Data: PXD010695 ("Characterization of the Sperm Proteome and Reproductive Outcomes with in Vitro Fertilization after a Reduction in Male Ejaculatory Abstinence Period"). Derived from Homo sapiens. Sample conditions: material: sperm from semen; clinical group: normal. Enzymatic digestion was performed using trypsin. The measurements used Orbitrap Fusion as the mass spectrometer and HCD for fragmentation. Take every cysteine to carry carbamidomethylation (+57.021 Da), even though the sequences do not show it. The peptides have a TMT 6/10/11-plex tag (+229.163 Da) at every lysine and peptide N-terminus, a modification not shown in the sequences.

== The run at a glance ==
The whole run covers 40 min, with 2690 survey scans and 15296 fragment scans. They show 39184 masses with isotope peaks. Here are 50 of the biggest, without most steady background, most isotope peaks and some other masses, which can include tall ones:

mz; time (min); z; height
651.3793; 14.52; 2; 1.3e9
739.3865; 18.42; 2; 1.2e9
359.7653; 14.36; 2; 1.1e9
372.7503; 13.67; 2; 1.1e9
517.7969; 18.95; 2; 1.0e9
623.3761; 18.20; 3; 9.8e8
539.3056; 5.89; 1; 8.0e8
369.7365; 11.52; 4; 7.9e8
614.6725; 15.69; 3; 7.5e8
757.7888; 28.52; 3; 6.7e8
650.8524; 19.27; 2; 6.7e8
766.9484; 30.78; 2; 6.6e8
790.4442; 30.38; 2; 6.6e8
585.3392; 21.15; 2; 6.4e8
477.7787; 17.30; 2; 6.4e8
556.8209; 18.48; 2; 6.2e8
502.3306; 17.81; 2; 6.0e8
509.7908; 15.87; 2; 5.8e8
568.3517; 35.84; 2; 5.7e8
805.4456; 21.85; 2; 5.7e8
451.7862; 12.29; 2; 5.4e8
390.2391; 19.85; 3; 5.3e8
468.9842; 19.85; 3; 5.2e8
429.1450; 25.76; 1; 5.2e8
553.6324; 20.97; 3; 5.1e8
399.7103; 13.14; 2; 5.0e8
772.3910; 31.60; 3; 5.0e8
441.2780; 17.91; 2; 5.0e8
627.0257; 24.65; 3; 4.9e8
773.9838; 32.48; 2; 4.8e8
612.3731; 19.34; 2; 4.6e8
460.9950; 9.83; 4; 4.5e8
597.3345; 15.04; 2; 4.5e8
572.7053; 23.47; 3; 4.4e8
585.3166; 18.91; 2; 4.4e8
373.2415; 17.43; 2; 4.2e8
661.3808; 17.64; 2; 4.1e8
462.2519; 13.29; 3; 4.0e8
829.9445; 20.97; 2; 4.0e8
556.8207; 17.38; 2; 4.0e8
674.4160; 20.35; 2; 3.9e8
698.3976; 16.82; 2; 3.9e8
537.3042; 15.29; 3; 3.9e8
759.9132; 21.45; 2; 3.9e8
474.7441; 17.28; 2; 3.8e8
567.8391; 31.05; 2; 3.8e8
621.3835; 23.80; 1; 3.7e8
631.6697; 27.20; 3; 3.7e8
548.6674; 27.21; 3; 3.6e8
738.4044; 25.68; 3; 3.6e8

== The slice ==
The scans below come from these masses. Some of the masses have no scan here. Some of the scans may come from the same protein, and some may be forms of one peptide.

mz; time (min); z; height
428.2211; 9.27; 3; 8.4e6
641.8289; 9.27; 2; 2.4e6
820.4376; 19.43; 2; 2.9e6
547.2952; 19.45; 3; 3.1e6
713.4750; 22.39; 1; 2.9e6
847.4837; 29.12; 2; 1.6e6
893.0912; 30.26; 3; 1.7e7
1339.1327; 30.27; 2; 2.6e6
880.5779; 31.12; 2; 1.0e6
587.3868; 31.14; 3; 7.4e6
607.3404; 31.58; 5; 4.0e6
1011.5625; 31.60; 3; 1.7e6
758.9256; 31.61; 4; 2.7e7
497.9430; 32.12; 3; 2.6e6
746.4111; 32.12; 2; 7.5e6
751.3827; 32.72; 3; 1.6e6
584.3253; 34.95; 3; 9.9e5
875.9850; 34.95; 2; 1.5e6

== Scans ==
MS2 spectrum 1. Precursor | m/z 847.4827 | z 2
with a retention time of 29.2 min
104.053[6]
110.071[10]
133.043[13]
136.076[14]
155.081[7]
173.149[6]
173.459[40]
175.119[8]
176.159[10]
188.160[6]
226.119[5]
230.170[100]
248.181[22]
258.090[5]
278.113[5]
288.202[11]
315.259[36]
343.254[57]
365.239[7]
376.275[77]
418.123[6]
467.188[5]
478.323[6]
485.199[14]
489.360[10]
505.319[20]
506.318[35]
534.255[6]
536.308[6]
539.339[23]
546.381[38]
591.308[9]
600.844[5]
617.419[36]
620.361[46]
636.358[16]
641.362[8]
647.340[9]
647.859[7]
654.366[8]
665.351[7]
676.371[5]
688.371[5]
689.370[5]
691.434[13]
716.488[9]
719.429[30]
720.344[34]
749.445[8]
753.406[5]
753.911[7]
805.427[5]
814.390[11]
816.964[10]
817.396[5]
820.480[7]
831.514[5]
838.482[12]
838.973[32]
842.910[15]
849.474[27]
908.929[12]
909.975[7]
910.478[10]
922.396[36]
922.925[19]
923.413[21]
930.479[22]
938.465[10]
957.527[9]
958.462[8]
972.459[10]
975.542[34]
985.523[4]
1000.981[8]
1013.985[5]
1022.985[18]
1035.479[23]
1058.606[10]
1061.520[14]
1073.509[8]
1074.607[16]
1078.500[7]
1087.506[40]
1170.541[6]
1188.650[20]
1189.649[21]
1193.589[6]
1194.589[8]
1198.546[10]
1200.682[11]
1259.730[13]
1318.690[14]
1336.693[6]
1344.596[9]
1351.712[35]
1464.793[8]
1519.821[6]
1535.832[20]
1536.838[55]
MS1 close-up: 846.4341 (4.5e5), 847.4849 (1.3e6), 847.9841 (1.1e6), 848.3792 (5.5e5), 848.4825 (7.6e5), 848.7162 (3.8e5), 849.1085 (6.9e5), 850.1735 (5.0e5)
Rank 1: IYNVEPLMEK
ID confidence: 0.99
Alternatives: none
Annotation: 104.053 -> immonium M, 136.076 -> immonium Y, 230.170 -> whole tag, 315.259 -> a1, 343.254 -> b1, 376.275 -> y1, 478.323 -> a2, 505.319 -> y2, 506.318 -> b2, 620.361 -> b3, 636.358 -> y3, 691.434 -> a4, 719.429 -> b4, 749.445 -> y4, 838.482 -> prec-H2O++, 838.973 -> prec-NH3++, 957.527 -> y6-H2O, 975.542 -> y6, 1058.606 -> b7, 1074.607 -> y7, 1188.650 -> y8, 1189.649 -> b8, 1318.690 -> b9, 1351.712 -> y9

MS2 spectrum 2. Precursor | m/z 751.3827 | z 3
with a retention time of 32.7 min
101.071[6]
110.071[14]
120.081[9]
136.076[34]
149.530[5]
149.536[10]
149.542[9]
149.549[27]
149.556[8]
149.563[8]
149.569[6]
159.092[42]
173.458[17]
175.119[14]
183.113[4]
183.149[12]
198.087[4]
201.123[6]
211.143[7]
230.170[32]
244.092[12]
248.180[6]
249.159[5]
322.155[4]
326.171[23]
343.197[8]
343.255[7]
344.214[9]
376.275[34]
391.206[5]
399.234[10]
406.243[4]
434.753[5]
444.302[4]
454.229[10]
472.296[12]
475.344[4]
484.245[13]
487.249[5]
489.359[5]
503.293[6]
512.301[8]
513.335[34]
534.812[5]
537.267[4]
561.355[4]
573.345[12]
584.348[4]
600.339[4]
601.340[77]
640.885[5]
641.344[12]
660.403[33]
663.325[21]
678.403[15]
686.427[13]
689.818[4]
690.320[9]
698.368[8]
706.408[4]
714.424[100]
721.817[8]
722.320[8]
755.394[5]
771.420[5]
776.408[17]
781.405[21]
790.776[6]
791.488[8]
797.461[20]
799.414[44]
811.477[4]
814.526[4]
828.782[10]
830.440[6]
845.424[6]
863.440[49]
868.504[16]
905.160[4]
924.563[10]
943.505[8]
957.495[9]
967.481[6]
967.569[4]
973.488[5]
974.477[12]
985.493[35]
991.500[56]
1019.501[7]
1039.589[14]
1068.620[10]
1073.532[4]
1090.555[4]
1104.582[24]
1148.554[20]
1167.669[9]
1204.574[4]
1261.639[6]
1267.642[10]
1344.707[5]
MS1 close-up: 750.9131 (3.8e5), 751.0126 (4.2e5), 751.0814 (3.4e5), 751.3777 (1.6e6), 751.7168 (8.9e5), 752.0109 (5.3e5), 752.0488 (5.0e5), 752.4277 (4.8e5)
Rank 1: NPAEGTWYIQSLCQSLR
ID confidence: 0.99
Alternatives: none
Annotation: 101.071 -> immonium Q, 136.076 -> immonium Y, 159.092 -> immonium W, 175.119 -> y1, 230.170 -> whole tag, 344.214 -> b1, 487.249 -> y8-H2O++, 503.293 -> y4, 512.301 -> b3, 641.344 -> b4, 663.325 -> y5, 698.368 -> b5, 771.420 -> a6, 776.408 -> y6, 781.405 -> b6-H2O, 799.414 -> b6, 845.424 -> y7-H2O, 863.440 -> y7, 957.495 -> a7, 967.481 -> b7-H2O, 973.488 -> y8-H2O, 974.477 -> y8-NH3, 985.493 -> b7, 991.500 -> y8, 1104.582 -> y9, 1148.554 -> b8, 1261.639 -> b9, 1267.642 -> y10

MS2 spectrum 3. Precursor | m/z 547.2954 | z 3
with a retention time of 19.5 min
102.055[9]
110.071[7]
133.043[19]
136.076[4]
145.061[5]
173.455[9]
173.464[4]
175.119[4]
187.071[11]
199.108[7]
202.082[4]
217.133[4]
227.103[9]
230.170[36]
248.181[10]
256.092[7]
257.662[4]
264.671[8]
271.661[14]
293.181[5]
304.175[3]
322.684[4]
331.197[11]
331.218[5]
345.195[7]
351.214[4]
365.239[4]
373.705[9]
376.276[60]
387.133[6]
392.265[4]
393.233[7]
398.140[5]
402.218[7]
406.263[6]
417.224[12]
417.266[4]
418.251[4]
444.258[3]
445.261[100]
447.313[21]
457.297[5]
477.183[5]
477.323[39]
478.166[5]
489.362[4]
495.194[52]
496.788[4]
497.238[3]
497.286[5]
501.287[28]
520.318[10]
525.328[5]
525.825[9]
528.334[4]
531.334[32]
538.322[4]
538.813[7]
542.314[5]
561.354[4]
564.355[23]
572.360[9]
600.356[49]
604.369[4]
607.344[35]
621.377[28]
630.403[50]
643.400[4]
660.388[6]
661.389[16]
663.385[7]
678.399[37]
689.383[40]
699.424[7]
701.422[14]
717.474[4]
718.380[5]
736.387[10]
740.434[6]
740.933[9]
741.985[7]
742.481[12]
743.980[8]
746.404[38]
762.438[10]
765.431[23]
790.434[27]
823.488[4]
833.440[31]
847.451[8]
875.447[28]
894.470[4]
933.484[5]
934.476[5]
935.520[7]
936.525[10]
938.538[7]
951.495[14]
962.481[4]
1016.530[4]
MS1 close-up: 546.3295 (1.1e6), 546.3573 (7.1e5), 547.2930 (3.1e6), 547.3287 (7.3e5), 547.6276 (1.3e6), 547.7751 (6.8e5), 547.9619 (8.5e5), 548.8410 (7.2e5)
Rank 1: TNPFGESGGSTK
ID confidence: 0.99
Alternatives: none
Annotation: 102.055 -> immonium E, 202.082 -> int. SGG, 230.170 -> whole tag, 331.218 -> b1, 376.276 -> y1, 417.266 -> a2, 445.261 -> b2, 477.323 -> y2, 542.314 -> b3, 564.355 -> y3, 621.377 -> y4, 660.388 -> y5-H2O, 661.389 -> a4, 678.399 -> y5, 689.383 -> b4, 746.404 -> b5, 765.431 -> y6, 847.451 -> a6, 875.447 -> b6, 894.470 -> y7, 933.484 -> y8-H2O, 934.476 -> y8-NH3, 951.495 -> y8, 962.481 -> b7

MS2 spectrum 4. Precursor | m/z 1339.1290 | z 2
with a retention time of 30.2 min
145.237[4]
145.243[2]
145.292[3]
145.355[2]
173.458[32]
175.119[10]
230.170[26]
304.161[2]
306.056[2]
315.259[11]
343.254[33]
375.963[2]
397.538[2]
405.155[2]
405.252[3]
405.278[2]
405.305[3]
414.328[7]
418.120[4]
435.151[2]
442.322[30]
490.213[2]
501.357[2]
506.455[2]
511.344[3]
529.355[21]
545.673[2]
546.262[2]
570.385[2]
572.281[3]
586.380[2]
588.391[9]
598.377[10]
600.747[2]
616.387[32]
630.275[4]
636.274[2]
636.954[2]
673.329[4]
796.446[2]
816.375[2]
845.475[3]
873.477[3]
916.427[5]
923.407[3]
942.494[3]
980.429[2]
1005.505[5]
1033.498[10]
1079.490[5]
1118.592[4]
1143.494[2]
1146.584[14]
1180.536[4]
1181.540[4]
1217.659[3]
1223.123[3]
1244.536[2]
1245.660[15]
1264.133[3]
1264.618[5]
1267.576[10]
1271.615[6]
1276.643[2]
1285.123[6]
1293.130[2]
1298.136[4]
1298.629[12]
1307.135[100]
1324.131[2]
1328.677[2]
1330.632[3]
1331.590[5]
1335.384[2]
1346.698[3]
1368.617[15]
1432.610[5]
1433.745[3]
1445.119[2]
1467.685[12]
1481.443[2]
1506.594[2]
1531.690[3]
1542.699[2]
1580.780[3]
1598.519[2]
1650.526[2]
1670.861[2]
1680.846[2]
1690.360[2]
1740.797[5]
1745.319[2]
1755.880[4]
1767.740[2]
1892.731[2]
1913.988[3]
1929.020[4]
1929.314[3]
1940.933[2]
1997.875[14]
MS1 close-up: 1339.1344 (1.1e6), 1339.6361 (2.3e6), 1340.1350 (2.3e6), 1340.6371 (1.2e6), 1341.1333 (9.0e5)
Rank 1: LVSSPCCIVTSTYGWTANM(ox)ER
ID confidence: 0.99
Alternatives: none
Annotation: 175.119 -> y1, 230.170 -> whole tag, 304.161 -> y2, 315.259 -> a1, 343.254 -> b1, 414.328 -> a2, 418.120 -> int. PCC, 442.322 -> b2, 501.357 -> a3, 511.344 -> b3-H2O, 529.355 -> b3, 572.281 -> y5-CH4SO, 588.391 -> a4, 598.377 -> b4-H2O, 616.387 -> b4, 630.275 -> int. PCCIV, 636.274 -> y5, 673.329 -> y6-CH4SO, 845.475 -> a6, 873.477 -> b6, 916.427 -> y8-CH4SO, 923.407 -> y7, 980.429 -> y8, 1005.505 -> a7, 1033.498 -> b7, 1079.490 -> y9-CH4SO, 1118.592 -> a8, 1143.494 -> y9, 1146.584 -> b8, 1180.536 -> y10-CH4SO, 1181.540 -> y10-CH4SO isotope, 1217.659 -> a9, 1244.536 -> y10, 1245.660 -> b9, 1267.576 -> y11-CH4SO, 1307.135 -> prec-CH4SO++, 1328.677 -> b10-H2O, 1330.632 -> prec-NH3++, 1331.590 -> y11, 1346.698 -> b10, 1368.617 -> y12-CH4SO, 1432.610 -> y12, 1433.745 -> b11, 1467.685 -> y13-CH4SO, 1531.690 -> y13, 1580.780 -> y14-CH4SO, 1740.797 -> y15-CH4SO, 1940.933 -> b15, 1997.875 -> y17-CH4SO

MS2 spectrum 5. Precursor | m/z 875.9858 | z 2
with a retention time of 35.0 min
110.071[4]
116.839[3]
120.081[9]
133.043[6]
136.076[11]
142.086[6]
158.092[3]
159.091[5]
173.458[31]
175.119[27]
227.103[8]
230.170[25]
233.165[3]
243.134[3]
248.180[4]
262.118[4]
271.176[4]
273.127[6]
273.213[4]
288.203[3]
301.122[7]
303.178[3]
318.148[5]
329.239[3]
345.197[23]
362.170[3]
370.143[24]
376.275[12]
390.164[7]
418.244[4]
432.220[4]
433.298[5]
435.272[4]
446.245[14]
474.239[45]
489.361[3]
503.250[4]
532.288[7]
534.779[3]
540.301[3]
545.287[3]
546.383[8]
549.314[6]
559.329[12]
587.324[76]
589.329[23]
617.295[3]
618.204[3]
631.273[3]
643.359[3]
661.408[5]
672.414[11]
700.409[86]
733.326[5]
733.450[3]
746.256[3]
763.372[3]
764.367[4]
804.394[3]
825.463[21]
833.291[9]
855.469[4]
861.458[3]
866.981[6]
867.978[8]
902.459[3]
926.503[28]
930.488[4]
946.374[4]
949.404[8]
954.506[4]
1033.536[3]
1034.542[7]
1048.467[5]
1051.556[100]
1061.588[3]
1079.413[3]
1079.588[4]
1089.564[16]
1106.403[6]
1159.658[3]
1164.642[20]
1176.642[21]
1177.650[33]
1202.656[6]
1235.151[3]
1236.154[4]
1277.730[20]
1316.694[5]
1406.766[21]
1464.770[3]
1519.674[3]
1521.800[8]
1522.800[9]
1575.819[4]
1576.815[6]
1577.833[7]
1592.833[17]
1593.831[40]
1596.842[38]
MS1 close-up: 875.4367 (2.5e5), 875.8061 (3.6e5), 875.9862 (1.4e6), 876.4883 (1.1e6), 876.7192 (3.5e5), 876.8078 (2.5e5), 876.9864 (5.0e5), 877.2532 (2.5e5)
Rank 1: DELIPEYLNFIR
ID confidence: 0.99
Alternatives: none
Annotation: 120.081 -> immonium F, 136.076 -> immonium Y, 158.092 -> y1-NH3, 175.119 -> y1, 227.103 -> int. PE, 230.170 -> whole tag, 243.134 -> int. EL, 262.118 -> int. NF, 271.176 -> y2-NH3, 288.203 -> y2, 345.197 -> b1, 390.164 -> int. PEY, 418.244 -> y3-NH3, 435.272 -> y3, 446.245 -> a2, 474.239 -> b2, 503.250 -> int. IPEY, 532.288 -> y4-NH3, 549.314 -> y4, 559.329 -> a3, 587.324 -> b3, 617.295 -> int. PEYLN, 672.414 -> a4, 700.409 -> b4, 764.367 -> int. PEYLNF, 825.463 -> y6, 866.981 -> prec-H2O++, 926.503 -> b6, 954.506 -> y7, 1051.556 -> y8, 1089.564 -> b7, 1164.642 -> y9, 1202.656 -> b8, 1277.730 -> y10, 1316.694 -> b9, 1406.766 -> y11

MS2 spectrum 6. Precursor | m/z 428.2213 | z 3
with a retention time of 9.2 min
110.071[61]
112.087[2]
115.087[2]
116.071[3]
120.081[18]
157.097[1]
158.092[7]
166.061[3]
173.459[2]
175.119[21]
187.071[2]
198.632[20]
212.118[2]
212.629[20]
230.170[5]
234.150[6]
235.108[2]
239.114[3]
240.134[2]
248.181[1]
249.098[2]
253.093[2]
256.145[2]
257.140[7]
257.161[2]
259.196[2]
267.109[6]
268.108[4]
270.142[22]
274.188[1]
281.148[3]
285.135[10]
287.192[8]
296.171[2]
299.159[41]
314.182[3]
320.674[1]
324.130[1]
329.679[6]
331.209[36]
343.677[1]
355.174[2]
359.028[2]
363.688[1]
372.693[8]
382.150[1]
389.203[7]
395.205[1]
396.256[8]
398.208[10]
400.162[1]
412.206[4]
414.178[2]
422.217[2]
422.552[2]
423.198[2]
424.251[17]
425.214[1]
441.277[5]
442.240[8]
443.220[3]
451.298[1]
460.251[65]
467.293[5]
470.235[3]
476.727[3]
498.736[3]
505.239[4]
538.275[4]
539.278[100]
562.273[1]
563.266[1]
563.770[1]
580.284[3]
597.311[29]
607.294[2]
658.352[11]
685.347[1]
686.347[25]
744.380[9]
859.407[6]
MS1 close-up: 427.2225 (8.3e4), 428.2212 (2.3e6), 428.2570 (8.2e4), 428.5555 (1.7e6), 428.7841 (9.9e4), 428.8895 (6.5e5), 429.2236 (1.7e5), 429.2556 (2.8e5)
Rank 1: GHDFHEGVR
ID confidence: 0.99
Alternatives: none
Annotation: 110.071 -> immonium H, 112.087 -> immonium R-NH3, 120.081 -> immonium F, 157.097 -> int. GV, 158.092 -> y1-NH3, 175.119 -> y1, 187.071 -> int. EG, 212.629 -> b2++, 230.170 -> whole tag, 239.114 -> int. HE-CO, 249.098 -> int. HE-H2O, 253.093 -> int. HD, 257.140 -> int. FH-CO, 257.161 -> y2-NH3, 259.196 -> a1, 267.109 -> int. HE, 270.142 -> b3++, 274.188 -> y2, 285.135 -> int. FH, 287.192 -> b1, 299.159 -> y5++, 314.182 -> y3-NH3, 324.130 -> int. HEG, 331.209 -> y3, 343.677 -> b4++, 363.688 -> y6-H2O++, 372.693 -> y6++, 396.256 -> a2, 400.162 -> int. HDF, 412.206 -> b5++, 414.178 -> int. FHE, 422.217 -> prec-H2O+++, 422.552 -> prec-H2O+++ isotope, 423.198 -> int. HEGV, 424.251 -> b2, 442.240 -> y4-H2O, 460.251 -> y4, 476.727 -> b6++, 498.736 -> y8++, 505.239 -> b7++, 539.278 -> b3, 580.284 -> y5-NH3, 597.311 -> y5, 658.352 -> a4, 686.347 -> b4, 744.380 -> y6, 859.407 -> y7

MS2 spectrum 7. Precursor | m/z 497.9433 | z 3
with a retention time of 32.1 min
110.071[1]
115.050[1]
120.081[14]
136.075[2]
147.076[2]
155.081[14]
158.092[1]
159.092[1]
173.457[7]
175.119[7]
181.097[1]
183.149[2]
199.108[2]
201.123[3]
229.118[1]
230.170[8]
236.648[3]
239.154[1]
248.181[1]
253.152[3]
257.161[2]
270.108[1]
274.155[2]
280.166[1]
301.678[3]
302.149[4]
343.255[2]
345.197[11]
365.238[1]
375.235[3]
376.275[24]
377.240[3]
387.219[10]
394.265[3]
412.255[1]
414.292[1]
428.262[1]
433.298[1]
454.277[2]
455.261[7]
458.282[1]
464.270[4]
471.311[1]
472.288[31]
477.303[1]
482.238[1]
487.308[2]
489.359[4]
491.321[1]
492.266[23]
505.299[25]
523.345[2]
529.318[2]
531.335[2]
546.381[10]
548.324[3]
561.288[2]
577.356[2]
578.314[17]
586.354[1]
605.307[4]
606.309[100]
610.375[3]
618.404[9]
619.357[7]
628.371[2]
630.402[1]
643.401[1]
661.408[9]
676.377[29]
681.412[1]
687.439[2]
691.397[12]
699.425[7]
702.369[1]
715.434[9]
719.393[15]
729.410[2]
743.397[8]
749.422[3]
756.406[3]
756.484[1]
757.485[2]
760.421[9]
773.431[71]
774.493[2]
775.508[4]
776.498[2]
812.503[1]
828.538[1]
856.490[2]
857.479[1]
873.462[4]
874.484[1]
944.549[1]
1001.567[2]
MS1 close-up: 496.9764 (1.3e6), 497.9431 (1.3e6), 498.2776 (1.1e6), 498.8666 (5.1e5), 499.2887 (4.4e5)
Rank 1: DFNIPGFPTVR
ID confidence: 0.99
Alternatives: none
Annotation: 120.081 -> immonium F, 155.081 -> int. PG, 158.092 -> y1-NH3, 175.119 -> y1, 181.097 -> int. PT-H2O, 199.108 -> int. PT, 201.123 -> int. TV, 230.170 -> whole tag, 236.648 -> y4++, 257.161 -> y2-NH3, 302.149 -> int. PGF, 345.197 -> b1, 375.235 -> y3, 387.219 -> y7++, 454.277 -> y4-H2O, 455.261 -> y4-NH3, 464.270 -> a2, 472.288 -> y4, 492.266 -> b2, 578.314 -> a3, 606.309 -> b3, 619.357 -> y5, 676.377 -> y6, 691.397 -> a4, 702.369 -> b4-NH3, 719.393 -> b4, 756.406 -> y7-NH3, 773.431 -> y7, 873.462 -> b6
Another precursor seems to contribute: IADLGLASFK, 3+, precursor 498.31. Ions: 376.275 -> y1, 414.292 -> b2, 523.345 -> y2, 529.318 -> b3, 610.375 -> y3, 681.412 -> y4, 699.425 -> b5, 812.503 -> b6

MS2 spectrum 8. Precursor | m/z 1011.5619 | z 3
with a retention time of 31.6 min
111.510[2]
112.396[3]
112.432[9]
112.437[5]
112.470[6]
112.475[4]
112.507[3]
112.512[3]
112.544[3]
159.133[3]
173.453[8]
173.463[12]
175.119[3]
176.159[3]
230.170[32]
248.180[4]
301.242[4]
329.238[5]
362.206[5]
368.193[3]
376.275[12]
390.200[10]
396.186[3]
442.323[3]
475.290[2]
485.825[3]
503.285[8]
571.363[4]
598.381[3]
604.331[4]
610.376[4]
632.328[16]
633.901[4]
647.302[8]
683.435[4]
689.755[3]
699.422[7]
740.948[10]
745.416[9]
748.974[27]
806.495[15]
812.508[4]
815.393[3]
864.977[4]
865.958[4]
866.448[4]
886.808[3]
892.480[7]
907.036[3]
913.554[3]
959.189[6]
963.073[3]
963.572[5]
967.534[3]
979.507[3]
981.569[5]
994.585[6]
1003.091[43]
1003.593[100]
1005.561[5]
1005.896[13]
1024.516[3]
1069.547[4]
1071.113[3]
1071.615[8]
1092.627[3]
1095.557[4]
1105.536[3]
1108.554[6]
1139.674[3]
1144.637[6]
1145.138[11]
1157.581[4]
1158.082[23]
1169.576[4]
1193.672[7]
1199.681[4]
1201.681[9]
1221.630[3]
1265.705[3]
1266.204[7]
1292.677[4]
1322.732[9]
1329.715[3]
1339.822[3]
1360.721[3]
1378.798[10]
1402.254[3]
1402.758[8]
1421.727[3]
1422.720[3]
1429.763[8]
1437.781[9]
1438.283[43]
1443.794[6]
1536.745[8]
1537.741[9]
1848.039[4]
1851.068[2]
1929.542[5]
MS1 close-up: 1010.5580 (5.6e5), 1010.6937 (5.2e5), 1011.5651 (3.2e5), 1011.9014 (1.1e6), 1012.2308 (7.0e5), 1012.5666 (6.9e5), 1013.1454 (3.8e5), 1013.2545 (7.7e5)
Rank 1: CLELFSELAEDKENYKK
ID confidence: 0.99
Alternatives: none
Annotation: 230.170 -> whole tag, 362.206 -> a1, 376.275 -> y1, 390.200 -> b1, 475.290 -> a2, 503.285 -> b2, 604.331 -> a3, 632.328 -> b3, 745.416 -> b4, 748.974 -> y6++, 806.495 -> y7++, 892.480 -> b5, 963.073 -> y10++, 963.572 -> y10++ isotope, 979.507 -> b6, 1005.561 -> prec-H2O+++, 1005.896 -> prec-NH3+++, 1071.113 -> y12++, 1108.554 -> b7, 1139.674 -> y5, 1144.637 -> y13++, 1145.138 -> y13++ isotope, 1221.630 -> b8, 1265.705 -> y15++, 1266.204 -> y15++ isotope, 1292.677 -> b9, 1421.727 -> b10, 1422.720 -> b10 isotope, 1536.745 -> b11, 1537.741 -> b11 isotope

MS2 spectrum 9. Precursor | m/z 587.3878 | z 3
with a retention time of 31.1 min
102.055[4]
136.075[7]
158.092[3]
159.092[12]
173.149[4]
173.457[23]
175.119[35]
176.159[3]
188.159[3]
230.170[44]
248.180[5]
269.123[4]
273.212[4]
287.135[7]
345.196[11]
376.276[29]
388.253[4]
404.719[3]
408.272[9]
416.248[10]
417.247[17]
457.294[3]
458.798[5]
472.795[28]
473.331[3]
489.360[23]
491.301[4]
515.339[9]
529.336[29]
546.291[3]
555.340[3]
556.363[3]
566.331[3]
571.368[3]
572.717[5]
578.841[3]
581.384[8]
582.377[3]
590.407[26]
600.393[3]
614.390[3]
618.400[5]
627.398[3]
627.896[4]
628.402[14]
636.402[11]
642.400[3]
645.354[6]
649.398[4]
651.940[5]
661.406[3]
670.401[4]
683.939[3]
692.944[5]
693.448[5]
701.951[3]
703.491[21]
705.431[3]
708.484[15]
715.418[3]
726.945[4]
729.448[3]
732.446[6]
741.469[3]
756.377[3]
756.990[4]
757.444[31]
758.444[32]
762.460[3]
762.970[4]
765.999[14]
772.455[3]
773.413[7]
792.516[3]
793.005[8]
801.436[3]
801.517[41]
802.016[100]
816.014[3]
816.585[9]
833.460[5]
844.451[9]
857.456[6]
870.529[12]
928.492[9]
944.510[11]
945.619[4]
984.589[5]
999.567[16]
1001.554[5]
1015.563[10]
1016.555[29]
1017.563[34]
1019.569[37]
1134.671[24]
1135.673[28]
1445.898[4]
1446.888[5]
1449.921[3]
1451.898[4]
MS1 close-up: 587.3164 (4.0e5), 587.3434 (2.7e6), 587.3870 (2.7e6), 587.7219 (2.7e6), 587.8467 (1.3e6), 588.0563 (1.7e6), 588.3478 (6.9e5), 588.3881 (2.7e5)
Rank 1: DLKEILTLK
ID confidence: 0.99
Alternatives: none
Annotation: 102.055 -> immonium E, 230.170 -> whole tag, 345.196 -> b1, 376.276 -> y1, 408.272 -> b3++, 472.795 -> b4++, 489.360 -> y2, 529.336 -> b5++, 581.384 -> prec-H2O+++, 590.407 -> y3, 600.393 -> int. LKE, 627.398 -> b7-H2O++, 627.896 -> b7-H2O++ isotope, 636.402 -> b7++, 651.940 -> y7++, 683.939 -> b8-H2O++, 692.944 -> b8++, 693.448 -> b8++ isotope, 703.491 -> y4, 708.484 -> y8++, 945.619 -> y6

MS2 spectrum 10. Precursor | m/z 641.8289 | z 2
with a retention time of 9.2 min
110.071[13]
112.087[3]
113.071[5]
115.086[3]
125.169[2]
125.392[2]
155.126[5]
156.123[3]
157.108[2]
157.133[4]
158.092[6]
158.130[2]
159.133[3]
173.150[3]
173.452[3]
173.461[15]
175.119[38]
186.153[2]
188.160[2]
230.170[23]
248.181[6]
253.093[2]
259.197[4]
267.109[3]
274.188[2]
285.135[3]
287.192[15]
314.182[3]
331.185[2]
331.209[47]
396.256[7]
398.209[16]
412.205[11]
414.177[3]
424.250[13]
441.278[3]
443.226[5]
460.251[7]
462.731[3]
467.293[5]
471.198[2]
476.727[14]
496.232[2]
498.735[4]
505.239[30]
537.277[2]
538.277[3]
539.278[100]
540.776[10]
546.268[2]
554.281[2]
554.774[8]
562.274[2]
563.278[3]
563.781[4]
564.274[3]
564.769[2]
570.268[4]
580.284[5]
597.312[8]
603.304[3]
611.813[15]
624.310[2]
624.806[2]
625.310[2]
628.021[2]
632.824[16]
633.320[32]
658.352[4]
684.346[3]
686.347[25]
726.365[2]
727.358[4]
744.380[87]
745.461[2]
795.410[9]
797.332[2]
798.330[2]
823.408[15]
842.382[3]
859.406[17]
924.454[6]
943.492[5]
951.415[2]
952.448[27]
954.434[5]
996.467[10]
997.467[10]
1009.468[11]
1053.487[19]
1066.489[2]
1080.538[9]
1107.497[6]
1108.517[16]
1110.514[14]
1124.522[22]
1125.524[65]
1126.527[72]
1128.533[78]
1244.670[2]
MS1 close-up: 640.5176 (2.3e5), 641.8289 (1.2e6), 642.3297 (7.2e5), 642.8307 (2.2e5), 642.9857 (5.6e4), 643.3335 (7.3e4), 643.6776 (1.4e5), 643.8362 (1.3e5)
The same neutral mass as scan 6, in a different charge state and at about the same time. Shared peaks include scan 6's y1, y2, y3, y4, y5, y6, y7 and y8++.
Rank 1: GHDFHEGVR
ID confidence: 0.99
Alternatives: none
Annotation: 110.071 -> immonium H, 112.087 -> immonium R-NH3, 157.108 -> y1-H2O, 158.092 -> y1-NH3, 175.119 -> y1, 230.170 -> whole tag, 253.093 -> int. HD, 259.197 -> a1, 267.109 -> int. HE, 274.188 -> y2, 285.135 -> int. FH, 287.192 -> b1, 314.182 -> y3-NH3, 331.209 -> y3, 396.256 -> a2, 412.205 -> b5++, 414.177 -> int. FHE, 424.250 -> b2, 443.226 -> y4-NH3, 460.251 -> y4, 471.198 -> int. FHEG, 476.727 -> b6++, 496.232 -> b7-H2O++, 498.735 -> y8++, 505.239 -> b7++, 539.278 -> b3, 554.774 -> b8++, 580.284 -> y5-NH3, 597.312 -> y5, 632.824 -> prec-H2O++, 633.320 -> prec-NH3++, 658.352 -> a4, 686.347 -> b4, 726.365 -> y6-H2O, 727.358 -> y6-NH3, 744.380 -> y6, 795.410 -> a5, 823.408 -> b5, 842.382 -> y7-NH3, 859.406 -> y7, 924.454 -> a6, 952.448 -> b6, 996.467 -> y8, 997.467 -> y8 isotope, 1009.468 -> b7

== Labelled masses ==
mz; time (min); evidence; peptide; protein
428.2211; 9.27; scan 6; GHDFHEGVR; HIBCH
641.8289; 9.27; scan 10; GHDFHEGVR; HIBCH
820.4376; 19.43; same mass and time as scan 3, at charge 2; TNPFGESGGSTK; APPL1
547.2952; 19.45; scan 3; TNPFGESGGSTK; APPL1
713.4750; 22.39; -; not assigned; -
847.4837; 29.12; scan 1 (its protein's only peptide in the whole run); IYNVEPLMEK; WDR45 (rests on one peptide)
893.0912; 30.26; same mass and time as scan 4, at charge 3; LVSSPCCIVTSTYGWTANM(ox)ER; HSP90AB1
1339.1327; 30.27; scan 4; LVSSPCCIVTSTYGWTANM(ox)ER; HSP90AB1
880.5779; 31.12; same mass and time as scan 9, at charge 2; DLKEILTLK; APPL1
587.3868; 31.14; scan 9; DLKEILTLK; APPL1
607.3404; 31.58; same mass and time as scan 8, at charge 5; CLELFSELAEDKENYKK; HSP90AB1
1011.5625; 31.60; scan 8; CLELFSELAEDKENYKK; HSP90AB1
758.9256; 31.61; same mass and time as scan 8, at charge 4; CLELFSELAEDKENYKK; HSP90AB1
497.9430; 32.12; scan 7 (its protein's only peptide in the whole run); DFNIPGFPTVR; QSOX1 (rests on one peptide)
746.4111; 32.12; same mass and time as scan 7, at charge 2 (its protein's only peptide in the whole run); DFNIPGFPTVR; QSOX1 (rests on one peptide)
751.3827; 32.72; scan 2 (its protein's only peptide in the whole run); NPAEGTWYIQSLCQSLR; CASP8 (rests on one peptide)
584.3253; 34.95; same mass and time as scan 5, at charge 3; DELIPEYLNFIR; HSP90AB1
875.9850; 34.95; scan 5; DELIPEYLNFIR; HSP90AB1

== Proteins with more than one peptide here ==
- Scans 3 and 9: 2 peptides of DCC-interacting protein 13-alpha (APPL1, Q9UKG1). These scans cover residues 122-130 and 479-490 of its 709 residues.
- Scans 4, 5 and 8: 3 peptides of Heat shock protein HSP 90-beta (HSP90AB1, P08238). These scans cover residues 367-378, 412-428 and 584-604 of its 724 residues.